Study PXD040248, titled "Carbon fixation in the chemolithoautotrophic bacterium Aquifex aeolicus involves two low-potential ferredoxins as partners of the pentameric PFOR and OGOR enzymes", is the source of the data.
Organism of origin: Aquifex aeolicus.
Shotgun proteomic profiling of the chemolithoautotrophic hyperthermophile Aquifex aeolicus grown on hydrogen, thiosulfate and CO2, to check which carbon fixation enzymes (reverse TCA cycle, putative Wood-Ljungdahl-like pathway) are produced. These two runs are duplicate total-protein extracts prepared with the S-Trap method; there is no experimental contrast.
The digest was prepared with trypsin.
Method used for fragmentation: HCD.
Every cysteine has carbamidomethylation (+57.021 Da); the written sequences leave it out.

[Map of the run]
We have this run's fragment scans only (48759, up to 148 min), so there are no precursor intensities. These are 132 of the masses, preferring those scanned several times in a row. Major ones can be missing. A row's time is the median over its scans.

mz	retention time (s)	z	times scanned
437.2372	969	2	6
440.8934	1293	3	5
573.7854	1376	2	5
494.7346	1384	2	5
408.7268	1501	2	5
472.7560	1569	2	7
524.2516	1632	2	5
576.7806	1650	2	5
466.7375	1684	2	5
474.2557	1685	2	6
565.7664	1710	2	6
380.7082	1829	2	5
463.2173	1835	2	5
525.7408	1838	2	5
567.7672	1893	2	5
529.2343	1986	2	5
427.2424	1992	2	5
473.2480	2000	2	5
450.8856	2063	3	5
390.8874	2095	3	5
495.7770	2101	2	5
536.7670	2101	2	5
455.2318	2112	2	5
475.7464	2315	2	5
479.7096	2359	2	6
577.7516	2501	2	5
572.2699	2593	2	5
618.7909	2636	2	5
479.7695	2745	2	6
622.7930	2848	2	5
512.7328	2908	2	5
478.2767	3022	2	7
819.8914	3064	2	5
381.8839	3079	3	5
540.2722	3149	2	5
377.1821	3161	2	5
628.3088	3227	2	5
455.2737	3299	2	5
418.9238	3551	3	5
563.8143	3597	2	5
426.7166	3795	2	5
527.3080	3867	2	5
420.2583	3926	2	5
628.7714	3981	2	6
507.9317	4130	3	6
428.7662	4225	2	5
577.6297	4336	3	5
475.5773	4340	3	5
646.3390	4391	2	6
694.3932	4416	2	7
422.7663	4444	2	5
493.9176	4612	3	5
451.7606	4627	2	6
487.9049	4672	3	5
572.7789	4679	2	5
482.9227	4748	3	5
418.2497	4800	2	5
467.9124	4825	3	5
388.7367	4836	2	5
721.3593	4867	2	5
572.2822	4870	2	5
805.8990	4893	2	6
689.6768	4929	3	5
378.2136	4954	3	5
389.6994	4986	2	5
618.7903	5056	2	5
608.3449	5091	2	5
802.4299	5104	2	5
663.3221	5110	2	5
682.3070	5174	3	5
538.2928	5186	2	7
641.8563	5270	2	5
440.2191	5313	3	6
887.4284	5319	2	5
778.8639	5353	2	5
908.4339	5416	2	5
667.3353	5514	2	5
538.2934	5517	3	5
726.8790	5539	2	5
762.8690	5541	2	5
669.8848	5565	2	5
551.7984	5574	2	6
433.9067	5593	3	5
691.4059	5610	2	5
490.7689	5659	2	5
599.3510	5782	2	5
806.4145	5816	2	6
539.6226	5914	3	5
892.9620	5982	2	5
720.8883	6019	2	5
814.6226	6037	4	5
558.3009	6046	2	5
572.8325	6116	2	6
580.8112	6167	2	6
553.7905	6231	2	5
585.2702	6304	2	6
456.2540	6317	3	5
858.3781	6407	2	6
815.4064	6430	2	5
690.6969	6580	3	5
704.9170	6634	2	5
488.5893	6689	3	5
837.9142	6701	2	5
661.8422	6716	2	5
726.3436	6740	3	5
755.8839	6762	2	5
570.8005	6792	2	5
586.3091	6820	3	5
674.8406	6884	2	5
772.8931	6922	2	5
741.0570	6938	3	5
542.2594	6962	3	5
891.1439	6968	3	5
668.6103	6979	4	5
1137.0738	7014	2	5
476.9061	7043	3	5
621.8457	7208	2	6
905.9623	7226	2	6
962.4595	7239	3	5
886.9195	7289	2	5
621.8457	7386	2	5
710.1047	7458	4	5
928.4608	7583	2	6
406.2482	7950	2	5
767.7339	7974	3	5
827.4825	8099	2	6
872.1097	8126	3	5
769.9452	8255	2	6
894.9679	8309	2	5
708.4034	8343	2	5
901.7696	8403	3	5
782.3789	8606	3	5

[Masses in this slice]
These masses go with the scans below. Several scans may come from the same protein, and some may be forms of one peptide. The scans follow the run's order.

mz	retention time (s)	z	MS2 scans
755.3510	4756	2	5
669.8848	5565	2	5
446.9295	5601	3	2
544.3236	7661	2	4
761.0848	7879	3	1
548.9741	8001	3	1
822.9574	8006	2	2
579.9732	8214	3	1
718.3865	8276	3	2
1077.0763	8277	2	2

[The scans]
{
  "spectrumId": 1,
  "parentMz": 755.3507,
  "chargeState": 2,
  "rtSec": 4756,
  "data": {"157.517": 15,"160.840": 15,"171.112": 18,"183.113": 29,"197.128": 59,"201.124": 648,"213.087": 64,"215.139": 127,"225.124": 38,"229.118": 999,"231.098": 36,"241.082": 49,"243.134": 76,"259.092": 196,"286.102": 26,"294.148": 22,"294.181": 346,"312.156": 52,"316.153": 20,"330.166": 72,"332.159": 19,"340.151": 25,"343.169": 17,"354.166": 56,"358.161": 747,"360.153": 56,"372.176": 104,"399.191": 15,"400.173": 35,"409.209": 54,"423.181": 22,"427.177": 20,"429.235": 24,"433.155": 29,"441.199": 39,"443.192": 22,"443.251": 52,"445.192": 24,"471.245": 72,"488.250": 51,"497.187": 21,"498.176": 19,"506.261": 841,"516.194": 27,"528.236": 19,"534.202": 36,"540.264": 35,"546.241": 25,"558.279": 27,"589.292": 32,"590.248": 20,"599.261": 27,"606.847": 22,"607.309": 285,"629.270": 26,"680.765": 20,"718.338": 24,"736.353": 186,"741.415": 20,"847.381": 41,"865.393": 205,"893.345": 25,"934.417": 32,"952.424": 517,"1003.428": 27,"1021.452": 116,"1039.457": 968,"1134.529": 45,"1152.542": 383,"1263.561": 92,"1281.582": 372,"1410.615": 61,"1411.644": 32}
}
Likeliest peptide: VEELSSEETPDFK
Assignment confidence: near certain, 99%
Also possible: none
Peak labels: 294.181 y2, 409.209 y3, 506.261 y4, 607.309 y5, 736.353 y6, 865.393 y7, 952.424 y8, 1039.457 y9, 1152.542 y10, 1281.582 y11, 1410.615 y12, 229.118 b2, 358.161 b3, 471.245 b4, 558.279 b5, 488.250 y4-H2O, 589.292 y5-H2O, 718.338 y6-H2O, 847.381 y7-H2O, 934.417 y8-H2O, 1021.452 y9-H2O, 1134.529 y10-H2O, 340.151 b3-H2O, 540.264 b5-H2O, 201.124 a2, 330.166 a3, 443.251 a4, 213.087 int(PD), 215.139 int(EL-CO), 225.124 int(EL-H2O), 231.098 int(ET), 241.082 int(EE-H2O), 243.134 int(EL), 259.092 int(EE), 354.166 int(EEL-H2O), 360.153 int(PDF), 372.176 int(EEL), 433.155 int(SSEE)

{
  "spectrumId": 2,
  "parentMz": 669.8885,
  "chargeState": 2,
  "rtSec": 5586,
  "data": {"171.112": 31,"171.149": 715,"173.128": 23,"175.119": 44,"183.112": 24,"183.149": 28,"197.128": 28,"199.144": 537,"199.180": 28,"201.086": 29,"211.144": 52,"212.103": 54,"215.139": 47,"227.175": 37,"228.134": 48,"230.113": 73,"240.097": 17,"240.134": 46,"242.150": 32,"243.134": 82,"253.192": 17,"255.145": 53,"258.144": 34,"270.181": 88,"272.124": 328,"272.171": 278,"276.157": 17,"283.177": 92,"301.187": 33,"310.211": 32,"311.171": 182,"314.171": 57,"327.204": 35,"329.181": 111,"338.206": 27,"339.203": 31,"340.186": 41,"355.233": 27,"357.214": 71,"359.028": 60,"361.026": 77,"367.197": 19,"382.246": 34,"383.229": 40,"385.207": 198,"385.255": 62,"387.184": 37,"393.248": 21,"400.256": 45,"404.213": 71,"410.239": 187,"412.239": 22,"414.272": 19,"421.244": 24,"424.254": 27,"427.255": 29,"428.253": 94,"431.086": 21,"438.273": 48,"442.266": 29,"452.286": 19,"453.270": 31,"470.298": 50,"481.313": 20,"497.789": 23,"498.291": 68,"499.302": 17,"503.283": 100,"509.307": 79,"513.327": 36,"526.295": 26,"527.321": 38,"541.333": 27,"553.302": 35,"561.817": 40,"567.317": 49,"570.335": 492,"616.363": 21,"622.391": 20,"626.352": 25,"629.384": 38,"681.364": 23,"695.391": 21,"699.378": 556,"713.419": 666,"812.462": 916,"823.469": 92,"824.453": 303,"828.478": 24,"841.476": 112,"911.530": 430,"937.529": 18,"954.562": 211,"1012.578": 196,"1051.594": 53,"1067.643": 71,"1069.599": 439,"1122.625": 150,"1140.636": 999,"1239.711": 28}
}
Likeliest peptide: VVAGTVLEGQIPR
Assignment confidence: near certain, 99%
Also possible: none
Peak labels: 175.119 y1, 272.171 y2, 385.255 y3, 570.335 y5, 699.378 y6, 812.462 y7, 911.530 y8, 1012.578 y9, 1069.599 y10, 1140.636 y11, 1239.711 y12, 199.144 b2, 270.181 b3, 327.204 b4, 428.253 b5, 527.321 b6, 255.145 y2-NH3, 681.364 y6-H2O, 497.789 y9-H2O 2+, 1051.594 y10-H2O, 526.295 y10-H2O 2+, 1122.625 y11-H2O, 561.817 y11-H2O 2+, 410.239 b5-H2O, 509.307 b6-H2O, 622.391 b7-H2O, 171.149 a2, 400.256 a5, 171.112 int(VA), 183.149 int(IP-CO), 211.144 int(IP), 212.103 int(AGT-H2O), 215.139 int(LE-CO), 228.134 int(VAG), 230.113 int(AGT), 240.134 int(GTV-H2O), 242.150 int(QI), 243.134 int(LE), 258.144 int(GTV), 329.181 int(VAGT), 339.203 int(QIP)
Probable second peptide in the scan: AAELLQPIVQEK/2 at m/z 669.88, with 272.124 b3, 276.157 y2, 385.207 b4, 404.213 y3, 498.291 b5, 503.283 y4, 616.363 y5, 626.352 b6, 713.419 y6, 841.476 y7, 954.562 y8, 1067.643 y9

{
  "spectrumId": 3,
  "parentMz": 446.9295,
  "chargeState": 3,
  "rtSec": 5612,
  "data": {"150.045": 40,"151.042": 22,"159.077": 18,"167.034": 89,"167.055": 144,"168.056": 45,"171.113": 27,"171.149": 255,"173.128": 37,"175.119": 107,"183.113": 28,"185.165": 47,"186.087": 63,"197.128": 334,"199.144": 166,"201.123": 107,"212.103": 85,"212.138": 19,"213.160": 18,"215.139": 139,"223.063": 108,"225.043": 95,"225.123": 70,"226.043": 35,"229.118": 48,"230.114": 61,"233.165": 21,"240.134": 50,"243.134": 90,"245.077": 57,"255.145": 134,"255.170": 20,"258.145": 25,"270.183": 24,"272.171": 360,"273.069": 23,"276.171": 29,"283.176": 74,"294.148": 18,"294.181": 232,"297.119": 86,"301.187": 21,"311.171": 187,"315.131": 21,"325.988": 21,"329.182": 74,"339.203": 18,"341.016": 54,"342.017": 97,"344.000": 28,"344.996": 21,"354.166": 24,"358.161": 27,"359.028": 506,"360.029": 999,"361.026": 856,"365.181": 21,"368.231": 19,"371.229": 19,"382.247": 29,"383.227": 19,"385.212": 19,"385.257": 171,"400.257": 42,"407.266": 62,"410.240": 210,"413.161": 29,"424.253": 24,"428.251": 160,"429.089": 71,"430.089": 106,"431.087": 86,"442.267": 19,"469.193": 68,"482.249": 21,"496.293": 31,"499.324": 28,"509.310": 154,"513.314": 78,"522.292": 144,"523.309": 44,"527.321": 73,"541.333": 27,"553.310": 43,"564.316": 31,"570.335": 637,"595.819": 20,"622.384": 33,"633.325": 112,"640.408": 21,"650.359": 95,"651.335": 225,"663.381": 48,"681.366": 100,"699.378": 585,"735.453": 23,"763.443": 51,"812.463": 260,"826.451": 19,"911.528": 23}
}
The same neutral mass as scan 2, in a different charge state and at about the same time. The peaks in common include scan 2's b6, y1, y2, y3, y5, y6, y7 and y8.
Likeliest peptide: VVAGTVLEGQIPR
Assignment confidence: near certain, 99%
Also possible: none
Peak labels: 175.119 y1, 272.171 y2, 385.257 y3, 513.314 y4, 570.335 y5, 699.378 y6, 812.463 y7, 911.528 y8, 199.144 b2, 270.183 b3, 428.251 b5, 527.321 b6, 640.408 b7, 255.145 y2-NH3, 368.231 y3-NH3, 496.293 y4-NH3, 553.310 y5-NH3, 681.366 y6-H2O, 410.240 b5-H2O, 509.310 b6-H2O, 171.149 a2, 400.257 a5, 499.324 a6, 212.103 int(AGT-H2O), 230.114 int(AGT), 240.134 int(GTV-H2O), 258.145 int(GTV), 297.119 int(EGQ-H2O), 315.131 int(EGQ), 329.182 int(VAGT), 339.203 int(QIP), 371.229 int(GTVL)

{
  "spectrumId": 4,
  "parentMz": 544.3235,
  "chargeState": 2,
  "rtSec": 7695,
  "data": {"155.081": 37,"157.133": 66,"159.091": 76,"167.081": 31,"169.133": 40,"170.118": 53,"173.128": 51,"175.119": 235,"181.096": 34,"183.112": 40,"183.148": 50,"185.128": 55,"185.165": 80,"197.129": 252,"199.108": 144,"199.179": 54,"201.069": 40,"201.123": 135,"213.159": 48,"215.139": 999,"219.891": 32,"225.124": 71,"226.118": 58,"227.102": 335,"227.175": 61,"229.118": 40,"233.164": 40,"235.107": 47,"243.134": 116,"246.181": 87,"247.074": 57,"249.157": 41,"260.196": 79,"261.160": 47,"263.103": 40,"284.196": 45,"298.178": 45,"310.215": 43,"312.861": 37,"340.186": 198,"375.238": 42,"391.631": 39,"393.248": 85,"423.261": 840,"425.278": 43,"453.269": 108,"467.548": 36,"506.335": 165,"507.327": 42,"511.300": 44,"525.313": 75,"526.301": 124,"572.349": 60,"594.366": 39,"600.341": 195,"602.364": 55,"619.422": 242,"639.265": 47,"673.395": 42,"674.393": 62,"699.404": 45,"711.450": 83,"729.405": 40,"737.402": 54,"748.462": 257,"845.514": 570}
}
Likeliest peptide: EIPEILFVK
Assignment confidence: near certain, 99%
Also possible: none
Peak labels: 246.181 y2, 393.248 y3, 506.335 y4, 619.422 y5, 310.215 y5 2+, 748.462 y6, 845.514 y7, 423.261 y7 2+, 243.134 b2, 340.186 b3, 375.238 y3-H2O, 225.124 b2-H2O, 215.139 a2, 199.108 int(PE-CO), 199.179 int(IL-CO), 227.102 int(PE), 227.175 int(IL), 233.164 int(LF-CO), 261.160 int(LF), 453.269 int(IPEI), 600.341 int(PEILF), 699.404 int(PEILFV)

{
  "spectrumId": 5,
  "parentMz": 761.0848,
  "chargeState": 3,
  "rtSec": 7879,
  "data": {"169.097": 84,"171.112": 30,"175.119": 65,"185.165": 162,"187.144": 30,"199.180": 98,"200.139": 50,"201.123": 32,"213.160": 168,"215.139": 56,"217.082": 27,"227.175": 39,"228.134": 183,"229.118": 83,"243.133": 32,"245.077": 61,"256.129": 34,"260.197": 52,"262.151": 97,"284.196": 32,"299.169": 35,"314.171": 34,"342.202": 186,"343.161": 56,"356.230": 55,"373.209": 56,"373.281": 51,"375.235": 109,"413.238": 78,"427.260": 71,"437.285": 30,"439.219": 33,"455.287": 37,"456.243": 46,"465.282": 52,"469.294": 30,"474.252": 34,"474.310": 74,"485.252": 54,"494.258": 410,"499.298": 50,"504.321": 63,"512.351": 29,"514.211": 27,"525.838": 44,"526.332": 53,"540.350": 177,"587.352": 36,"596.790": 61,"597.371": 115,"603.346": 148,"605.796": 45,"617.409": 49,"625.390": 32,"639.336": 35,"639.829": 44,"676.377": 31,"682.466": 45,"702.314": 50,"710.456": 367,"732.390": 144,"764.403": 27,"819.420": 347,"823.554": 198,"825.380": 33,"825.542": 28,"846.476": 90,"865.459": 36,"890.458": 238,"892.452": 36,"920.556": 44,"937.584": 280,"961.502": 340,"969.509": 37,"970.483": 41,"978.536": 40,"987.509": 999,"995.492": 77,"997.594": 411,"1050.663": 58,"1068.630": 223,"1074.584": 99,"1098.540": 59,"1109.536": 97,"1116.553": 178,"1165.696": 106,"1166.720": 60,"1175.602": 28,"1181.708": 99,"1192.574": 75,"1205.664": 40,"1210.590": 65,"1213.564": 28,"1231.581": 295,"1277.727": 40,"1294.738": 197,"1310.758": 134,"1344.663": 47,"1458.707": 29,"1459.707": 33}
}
Likeliest peptide: KGGIAIGILNLDEPASEEVLSR
Assignment confidence: near certain, 99%
Also possible: none
Peak labels: 175.119 y1, 262.151 y2, 375.235 y3, 603.346 y5, 732.390 y6, 819.420 y7, 890.458 y8, 987.509 y9, 494.258 y9 2+, 1116.553 y10, 1231.581 y11, 1344.663 y12, 1458.707 y13, 356.230 b4, 540.350 b6, 597.371 b7, 710.456 b8, 937.584 b10, 469.294 b10 2+, 1050.663 b11, 525.838 b11 2+, 1165.696 b12, 1294.738 b13, 970.483 y9-NH3, 485.252 y9-H2O 2+, 1098.540 y10-H2O, 1213.564 y11-H2O, 169.097 b2-NH3, 920.556 b10-NH3, 682.466 a8, 171.112 int(GI), 199.180 int(IL-CO), 200.139 int(LN-CO), 201.123 int(LS), 217.082 int(SE), 227.175 int(IL), 228.134 int(LN), 229.118 int(LD), 245.077 int(DE), 256.129 int(PAS), 284.196 int(IGI), 299.169 int(GGIA), 343.161 int(NLD), 456.243 int(LNLD), 514.211 int(PASEE), 1459.707 y13 iso1
Probable second peptide in the scan: LVEIAPSLILTPEK/2 at m/z 761.96, with 213.160 b2, 342.202 b3, 373.209 y3, 455.287 b4, 474.252 y4, 997.594 y9, 1068.630 y10, 1181.708 y11, 1310.758 y12

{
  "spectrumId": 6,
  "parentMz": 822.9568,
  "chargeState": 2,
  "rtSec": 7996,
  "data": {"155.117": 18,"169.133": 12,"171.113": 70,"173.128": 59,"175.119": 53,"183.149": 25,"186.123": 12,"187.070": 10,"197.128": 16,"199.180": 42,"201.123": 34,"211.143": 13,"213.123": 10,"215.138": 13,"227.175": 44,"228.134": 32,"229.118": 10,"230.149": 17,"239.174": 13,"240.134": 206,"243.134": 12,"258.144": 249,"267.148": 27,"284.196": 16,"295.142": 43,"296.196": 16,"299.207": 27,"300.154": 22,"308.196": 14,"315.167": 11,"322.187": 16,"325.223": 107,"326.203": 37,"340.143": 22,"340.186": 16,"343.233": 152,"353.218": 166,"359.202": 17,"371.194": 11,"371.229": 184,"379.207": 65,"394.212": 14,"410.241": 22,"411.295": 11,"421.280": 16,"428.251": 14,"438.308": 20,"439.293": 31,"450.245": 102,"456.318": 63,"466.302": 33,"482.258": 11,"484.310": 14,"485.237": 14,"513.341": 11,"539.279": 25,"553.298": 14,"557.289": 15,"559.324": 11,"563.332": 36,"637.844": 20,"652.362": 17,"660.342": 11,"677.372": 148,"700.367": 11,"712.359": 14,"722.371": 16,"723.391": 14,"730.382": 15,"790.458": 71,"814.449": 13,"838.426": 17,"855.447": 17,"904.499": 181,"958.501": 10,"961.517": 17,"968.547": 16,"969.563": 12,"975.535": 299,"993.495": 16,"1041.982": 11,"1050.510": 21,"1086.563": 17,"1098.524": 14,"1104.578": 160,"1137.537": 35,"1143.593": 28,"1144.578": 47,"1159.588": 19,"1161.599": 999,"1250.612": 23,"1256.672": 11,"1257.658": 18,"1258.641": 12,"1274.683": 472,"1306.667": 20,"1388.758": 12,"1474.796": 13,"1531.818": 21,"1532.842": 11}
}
Likeliest peptide: IGSILGEANINIAGFR
Assignment confidence: near certain, 99%
Also possible: none
Peak labels: 175.119 y1, 322.187 y2, 379.207 y3, 450.245 y4, 563.332 y5, 677.372 y6, 790.458 y7, 904.499 y8, 975.535 y9, 1104.578 y10, 1161.599 y11, 1274.683 y12, 637.844 y12 2+, 1474.796 y14, 1531.818 y15, 171.113 b2, 258.144 b3, 371.229 b4, 484.310 b5, 968.547 b10, 660.342 y6-NH3, 958.501 y9-NH3, 1086.563 y10-H2O, 1143.593 y11-H2O, 1144.578 y11-NH3, 1256.672 y12-H2O, 1257.658 y12-NH3, 240.134 b3-H2O, 353.218 b4-H2O, 466.302 b5-H2O, 652.362 b7-H2O, 838.426 b9-NH3, 230.149 a3, 343.233 a4, 456.318 a5, 814.449 precursor-NH3 2+, 173.128 int(SI-CO), 187.070 int(GE), 199.180 int(IL-CO), 201.123 int(SI), 227.175 int(IL), 228.134 int(NI), 284.196 int(ILG), 300.154 int(LGE), 371.194 int(LGEA)

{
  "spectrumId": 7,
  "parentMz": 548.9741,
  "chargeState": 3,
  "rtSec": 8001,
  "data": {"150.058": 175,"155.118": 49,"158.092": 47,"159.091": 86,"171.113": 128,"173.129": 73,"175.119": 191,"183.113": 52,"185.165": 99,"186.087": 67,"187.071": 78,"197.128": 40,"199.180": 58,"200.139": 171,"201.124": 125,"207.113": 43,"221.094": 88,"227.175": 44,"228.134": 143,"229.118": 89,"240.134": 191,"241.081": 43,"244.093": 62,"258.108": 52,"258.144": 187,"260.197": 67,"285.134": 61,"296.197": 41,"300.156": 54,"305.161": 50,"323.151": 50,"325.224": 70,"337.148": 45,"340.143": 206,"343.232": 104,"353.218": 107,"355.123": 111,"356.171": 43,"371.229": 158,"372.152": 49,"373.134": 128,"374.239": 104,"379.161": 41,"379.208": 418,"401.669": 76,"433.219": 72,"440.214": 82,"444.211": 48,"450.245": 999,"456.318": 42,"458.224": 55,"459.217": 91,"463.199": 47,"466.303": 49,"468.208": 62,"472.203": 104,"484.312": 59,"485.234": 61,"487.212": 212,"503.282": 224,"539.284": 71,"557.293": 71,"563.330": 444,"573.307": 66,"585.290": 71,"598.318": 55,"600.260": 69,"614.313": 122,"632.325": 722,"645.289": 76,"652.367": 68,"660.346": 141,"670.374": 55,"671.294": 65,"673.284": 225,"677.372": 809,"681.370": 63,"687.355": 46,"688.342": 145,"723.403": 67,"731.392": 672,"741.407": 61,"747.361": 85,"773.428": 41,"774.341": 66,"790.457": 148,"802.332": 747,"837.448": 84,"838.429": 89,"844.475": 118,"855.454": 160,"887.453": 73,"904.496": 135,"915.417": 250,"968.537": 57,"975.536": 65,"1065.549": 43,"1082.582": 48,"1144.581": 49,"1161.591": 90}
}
The same neutral mass as scan 6, at another charge and at about the same time. Shared peaks include that scan's y3, y4, y5, y6, y7, y8, y9 and y11.
Likeliest peptide: IGSILGEANINIAGFR
Assignment confidence: near certain, 99%
Also possible: none
Peak labels: 175.119 y1, 379.208 y3, 450.245 y4, 563.330 y5, 677.372 y6, 790.457 y7, 904.496 y8, 975.536 y9, 1161.591 y11, 171.113 b2, 258.144 b3, 371.229 b4, 484.312 b5, 670.374 b7, 741.407 b8, 855.454 b9, 968.537 b10, 1082.582 b11, 158.092 y1-NH3, 305.161 y2-NH3, 433.219 y4-NH3, 660.346 y6-NH3, 773.428 y7-NH3, 1144.581 y11-NH3, 240.134 b3-H2O, 353.218 b4-H2O, 466.303 b5-H2O, 652.367 b7-H2O, 723.403 b8-H2O, 837.448 b9-H2O, 838.429 b9-NH3, 1065.549 b11-NH3, 343.232 a4, 456.318 a5, 173.129 int(SI-CO), 183.113 int(SI-H2O), 186.087 int(AN), 187.071 int(GE), 199.180 int(IL-CO), 200.139 int(NI-CO), 201.124 int(SI), 227.175 int(IL), 228.134 int(NI), 258.108 int(GEA), 300.156 int(LGE), 372.152 int(GEAN)
Probable second peptide in the scan: MAHFWEIVEENIK/3 at m/z 549.27, with 260.197 y2, 340.143 b3, 374.239 y3, 487.212 b4, 503.282 y4, 632.325 y5, 731.392 y6, 802.332 b6, 844.475 y7, 915.417 b7

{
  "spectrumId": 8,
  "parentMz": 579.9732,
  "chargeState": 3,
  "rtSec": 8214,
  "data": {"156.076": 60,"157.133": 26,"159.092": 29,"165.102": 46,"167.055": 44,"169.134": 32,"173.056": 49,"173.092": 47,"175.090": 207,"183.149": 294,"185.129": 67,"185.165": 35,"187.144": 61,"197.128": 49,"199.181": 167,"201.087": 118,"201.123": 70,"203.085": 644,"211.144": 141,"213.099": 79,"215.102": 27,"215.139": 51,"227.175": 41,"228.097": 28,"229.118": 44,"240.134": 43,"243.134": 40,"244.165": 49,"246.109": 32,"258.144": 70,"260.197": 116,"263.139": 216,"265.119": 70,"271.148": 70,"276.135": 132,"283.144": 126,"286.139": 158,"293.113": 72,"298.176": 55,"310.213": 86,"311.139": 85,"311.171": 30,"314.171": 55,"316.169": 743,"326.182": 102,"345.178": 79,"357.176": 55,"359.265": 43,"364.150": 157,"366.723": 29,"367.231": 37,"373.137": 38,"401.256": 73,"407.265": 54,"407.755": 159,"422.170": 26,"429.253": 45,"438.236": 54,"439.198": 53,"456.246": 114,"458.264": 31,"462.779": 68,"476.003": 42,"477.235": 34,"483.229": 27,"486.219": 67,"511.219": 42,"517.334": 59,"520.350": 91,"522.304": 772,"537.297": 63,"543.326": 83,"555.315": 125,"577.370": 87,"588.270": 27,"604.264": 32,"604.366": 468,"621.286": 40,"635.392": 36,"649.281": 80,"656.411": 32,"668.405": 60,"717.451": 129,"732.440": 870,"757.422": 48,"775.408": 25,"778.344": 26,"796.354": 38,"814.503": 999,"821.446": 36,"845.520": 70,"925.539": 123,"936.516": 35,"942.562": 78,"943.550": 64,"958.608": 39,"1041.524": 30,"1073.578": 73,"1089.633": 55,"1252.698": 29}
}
Likeliest peptide: GDIAEYFQPISSAVLK
Assignment confidence: near certain, 99%
Also possible: none
Peak labels: 260.197 y2, 359.265 y3, 517.334 y5, 604.366 y6, 717.451 y7, 814.503 y8, 407.755 y8 2+, 942.562 y9, 1089.633 y10, 1252.698 y11, 173.056 b2, 286.139 b3, 357.176 b4, 486.219 b5, 649.281 b6, 796.354 b7, 925.539 y9-NH3, 462.779 y9-H2O 2+, 778.344 b7-H2O, 258.144 a3, 621.286 a6, 228.097 int(SSA-H2O), 246.109 int(SSA), 298.176 int(PIS), 314.171 int(IAE), 345.178 int(SSAV), 364.150 int(AEY), 439.198 int(YFQ), 456.246 int(PISSA), 477.235 int(IAEY), 511.219 int(AEYF), 555.315 int(PISSAV)

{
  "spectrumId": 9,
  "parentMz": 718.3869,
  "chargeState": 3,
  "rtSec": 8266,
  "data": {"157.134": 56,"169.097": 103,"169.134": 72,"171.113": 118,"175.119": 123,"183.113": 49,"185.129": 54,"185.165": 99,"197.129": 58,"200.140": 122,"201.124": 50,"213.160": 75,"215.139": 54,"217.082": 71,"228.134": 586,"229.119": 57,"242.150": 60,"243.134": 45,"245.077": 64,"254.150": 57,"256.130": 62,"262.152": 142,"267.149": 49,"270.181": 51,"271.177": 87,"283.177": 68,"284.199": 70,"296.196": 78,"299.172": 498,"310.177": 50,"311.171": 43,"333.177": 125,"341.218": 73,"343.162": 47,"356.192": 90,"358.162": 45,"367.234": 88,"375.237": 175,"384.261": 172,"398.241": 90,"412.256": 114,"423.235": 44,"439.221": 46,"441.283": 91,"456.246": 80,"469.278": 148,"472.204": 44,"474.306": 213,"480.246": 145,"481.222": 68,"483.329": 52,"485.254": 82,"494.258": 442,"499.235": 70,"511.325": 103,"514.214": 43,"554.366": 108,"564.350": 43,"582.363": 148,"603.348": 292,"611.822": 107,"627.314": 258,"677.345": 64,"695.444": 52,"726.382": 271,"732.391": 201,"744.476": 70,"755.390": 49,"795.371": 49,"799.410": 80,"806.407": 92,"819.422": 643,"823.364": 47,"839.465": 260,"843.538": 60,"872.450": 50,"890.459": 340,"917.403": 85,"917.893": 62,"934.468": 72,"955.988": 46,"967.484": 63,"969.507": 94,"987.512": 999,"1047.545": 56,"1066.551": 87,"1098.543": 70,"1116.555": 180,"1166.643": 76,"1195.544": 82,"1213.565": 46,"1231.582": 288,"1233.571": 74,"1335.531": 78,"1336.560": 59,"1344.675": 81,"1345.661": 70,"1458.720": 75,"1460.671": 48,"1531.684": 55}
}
Relative to scan 5, the neutral mass is about 128.09 Da lighter. Recurring here: that scan's y7, y8, y9, y9 2+, y10, y11, y12 and y13. Shifted by that mass: that scan's b4 to 228.134 (b3 here), b6 to 412.256 (b5 here), b7 to 469.278 (b6 here), b8 to 582.363 (b7 here), b13 to 1166.643 (b12 here).
Likeliest peptide: GGIAIGILNLDEPASEEVLSR
Assignment confidence: near certain, 99%
Also possible: none
Peak labels: 175.119 y1, 262.152 y2, 375.237 y3, 474.306 y4, 603.348 y5, 732.391 y6, 819.422 y7, 890.459 y8, 987.512 y9, 494.258 y9 2+, 1116.555 y10, 1231.582 y11, 1344.675 y12, 1458.720 y13, 228.134 b3, 299.172 b4, 412.256 b5, 469.278 b6, 582.363 b7, 695.444 b8, 1166.643 b12, 872.450 y8-H2O, 969.507 y9-H2O, 485.254 y9-H2O 2+, 1098.543 y10-H2O, 1213.565 y11-H2O, 564.350 b7-H2O, 200.140 a3, 271.177 a4, 384.261 a5, 441.283 a6, 554.366 a7, 157.134 int(IA-CO), 169.097 int(PA), 171.113 int(GI), 183.113 int(LS-H2O), 185.129 int(IA), 185.165 int(VL-CO), 201.124 int(LS), 213.160 int(VL), 217.082 int(SE), 229.119 int(LD), 242.150 int(GIA), 245.077 int(DE), 256.130 int(PAS), 284.199 int(IGI), 341.218 int(ILN), 343.162 int(NLD), 358.162 int(LDE), 398.241 int(GILN), 456.246 int(LNLD), 472.204 int(NLDE), 514.214 int(PASEE)

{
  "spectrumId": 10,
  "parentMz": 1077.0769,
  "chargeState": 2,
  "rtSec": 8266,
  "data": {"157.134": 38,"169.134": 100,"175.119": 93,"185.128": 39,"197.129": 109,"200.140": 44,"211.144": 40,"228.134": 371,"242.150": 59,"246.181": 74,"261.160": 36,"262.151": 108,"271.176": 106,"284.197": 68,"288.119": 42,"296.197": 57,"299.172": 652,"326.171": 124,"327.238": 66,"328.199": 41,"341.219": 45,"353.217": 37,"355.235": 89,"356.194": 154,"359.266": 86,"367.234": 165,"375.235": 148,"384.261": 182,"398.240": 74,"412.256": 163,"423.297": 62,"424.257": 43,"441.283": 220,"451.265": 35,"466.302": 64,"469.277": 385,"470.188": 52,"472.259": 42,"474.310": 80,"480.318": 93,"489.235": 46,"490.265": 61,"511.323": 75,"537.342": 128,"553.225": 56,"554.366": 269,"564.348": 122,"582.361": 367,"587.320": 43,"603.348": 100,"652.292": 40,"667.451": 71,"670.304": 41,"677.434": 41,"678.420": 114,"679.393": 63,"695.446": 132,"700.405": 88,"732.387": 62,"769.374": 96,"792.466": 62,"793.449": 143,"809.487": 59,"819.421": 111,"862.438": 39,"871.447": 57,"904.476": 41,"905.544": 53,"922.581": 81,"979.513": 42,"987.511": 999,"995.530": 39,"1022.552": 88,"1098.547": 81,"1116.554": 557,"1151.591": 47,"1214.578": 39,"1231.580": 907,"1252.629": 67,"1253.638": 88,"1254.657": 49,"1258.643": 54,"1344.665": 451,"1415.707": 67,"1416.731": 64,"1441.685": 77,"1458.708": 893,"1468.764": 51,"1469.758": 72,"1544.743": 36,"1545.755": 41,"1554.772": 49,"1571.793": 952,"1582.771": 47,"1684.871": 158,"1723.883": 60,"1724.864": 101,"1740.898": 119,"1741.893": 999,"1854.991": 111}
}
Same neutral mass as scan 9, at another charge and at about the same time. Shared peaks include that scan's y5, y6, y7, y9, y10, y11, y12 and y13.
Likeliest peptide: GGIAIGILNLDEPASEEVLSR
Assignment confidence: near certain, 99%
Also possible: none
Peak labels: 175.119 y1, 262.151 y2, 375.235 y3, 603.348 y5, 732.387 y6, 819.421 y7, 987.511 y9, 1116.554 y10, 1231.580 y11, 1344.665 y12, 1458.708 y13, 1571.793 y14, 1684.871 y15, 1741.893 y16, 871.447 y16 2+, 1854.991 y17, 228.134 b3, 299.172 b4, 412.256 b5, 469.277 b6, 582.361 b7, 695.446 b8, 809.487 b9, 922.581 b10, 1098.547 y10-H2O, 1441.685 y13-NH3, 1554.772 y14-NH3, 1723.883 y16-H2O, 1724.864 y16-NH3, 451.265 b6-H2O, 564.348 b7-H2O, 677.434 b8-H2O, 792.466 b9-NH3, 905.544 b10-NH3, 200.140 a3, 271.176 a4, 384.261 a5, 441.283 a6, 554.366 a7, 667.451 a8, 157.134 int(IA-CO), 185.128 int(IA), 242.150 int(GIA), 284.197 int(IGI), 288.119 int(ASE), 341.219 int(ILN), 355.235 int(GIAI), 398.240 int(GILN)

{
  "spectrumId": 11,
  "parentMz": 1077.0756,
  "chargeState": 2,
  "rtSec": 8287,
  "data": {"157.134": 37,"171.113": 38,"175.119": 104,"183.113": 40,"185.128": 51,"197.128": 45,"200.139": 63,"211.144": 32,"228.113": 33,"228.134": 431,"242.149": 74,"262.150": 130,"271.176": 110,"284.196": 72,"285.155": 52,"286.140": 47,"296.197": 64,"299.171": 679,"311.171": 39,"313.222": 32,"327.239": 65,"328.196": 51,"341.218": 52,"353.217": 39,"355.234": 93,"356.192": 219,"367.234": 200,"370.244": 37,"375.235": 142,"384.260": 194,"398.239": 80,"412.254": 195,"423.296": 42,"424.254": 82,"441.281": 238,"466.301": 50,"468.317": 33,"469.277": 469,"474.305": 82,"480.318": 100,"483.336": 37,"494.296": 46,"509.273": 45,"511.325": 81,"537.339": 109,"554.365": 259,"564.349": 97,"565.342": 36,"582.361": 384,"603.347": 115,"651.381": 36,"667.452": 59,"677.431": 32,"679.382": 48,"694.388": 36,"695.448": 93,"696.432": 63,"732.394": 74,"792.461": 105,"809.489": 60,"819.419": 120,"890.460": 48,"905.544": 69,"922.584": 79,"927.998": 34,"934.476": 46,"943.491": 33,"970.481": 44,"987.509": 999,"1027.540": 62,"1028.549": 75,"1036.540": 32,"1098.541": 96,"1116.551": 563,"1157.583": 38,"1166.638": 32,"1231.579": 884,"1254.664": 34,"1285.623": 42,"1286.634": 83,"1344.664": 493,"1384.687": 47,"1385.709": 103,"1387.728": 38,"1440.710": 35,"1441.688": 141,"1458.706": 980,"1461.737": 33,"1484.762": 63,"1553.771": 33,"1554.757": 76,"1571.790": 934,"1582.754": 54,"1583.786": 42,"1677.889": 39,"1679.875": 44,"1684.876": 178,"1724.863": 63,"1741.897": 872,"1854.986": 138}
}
Same neutral mass as scan 9, in a different charge state and at about the same time. The peaks in common include that scan's y6, y7, y8, y9, y10, y11, y12 and y13.
Likeliest peptide: GGIAIGILNLDEPASEEVLSR
Assignment confidence: near certain, 99%
Also possible: none
Peak labels: 175.119 y1, 262.150 y2, 375.235 y3, 474.305 y4, 603.347 y5, 732.394 y6, 819.419 y7, 890.460 y8, 987.509 y9, 1116.551 y10, 1231.579 y11, 1344.664 y12, 1458.706 y13, 1571.790 y14, 1684.876 y15, 1741.897 y16, 1854.986 y17, 927.998 y17 2+, 228.134 b3, 299.171 b4, 412.254 b5, 469.277 b6, 582.361 b7, 695.448 b8, 809.489 b9, 1166.638 b12, 970.481 y9-NH3, 1098.541 y10-H2O, 1440.710 y13-H2O, 1441.688 y13-NH3, 1553.771 y14-H2O, 1554.757 y14-NH3, 1724.863 y16-NH3, 564.349 b7-H2O, 677.431 b8-H2O, 792.461 b9-NH3, 905.544 b10-NH3, 200.139 a3, 271.176 a4, 384.260 a5, 441.281 a6, 554.365 a7, 667.452 a8, 157.134 int(IA-CO), 171.113 int(GI), 185.128 int(IA), 242.149 int(GIA), 284.196 int(IGI), 341.218 int(ILN), 355.234 int(GIAI), 398.239 int(GILN)

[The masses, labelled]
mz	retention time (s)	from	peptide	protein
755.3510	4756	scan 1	VEELSSEETPDFK	serA
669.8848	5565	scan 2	VVAGTVLEGQIPR	serA
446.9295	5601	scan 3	VVAGTVLEGQIPR	serA
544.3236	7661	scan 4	EIPEILFVK	serA
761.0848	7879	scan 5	KGGIAIGILNLDEPASEEVLSR	serA
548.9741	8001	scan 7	IGSILGEANINIAGFR	serA
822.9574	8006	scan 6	IGSILGEANINIAGFR	serA
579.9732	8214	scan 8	GDIAEYFQPISSAVLK	serA
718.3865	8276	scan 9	GGIAIGILNLDEPASEEVLSR	serA
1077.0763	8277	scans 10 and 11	GGIAIGILNLDEPASEEVLSR	serA

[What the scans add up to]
- Scans 1, 2, 3, 4, 5, 6, 7, 8, 9, 10 and 11: 7 peptides of D-3-phosphoglycerate dehydrogenase (serA, O67741). These scans cover residues 363-378, 405-417, 432-444, 476-491, 497-518 and 521-529 of its 533 residues.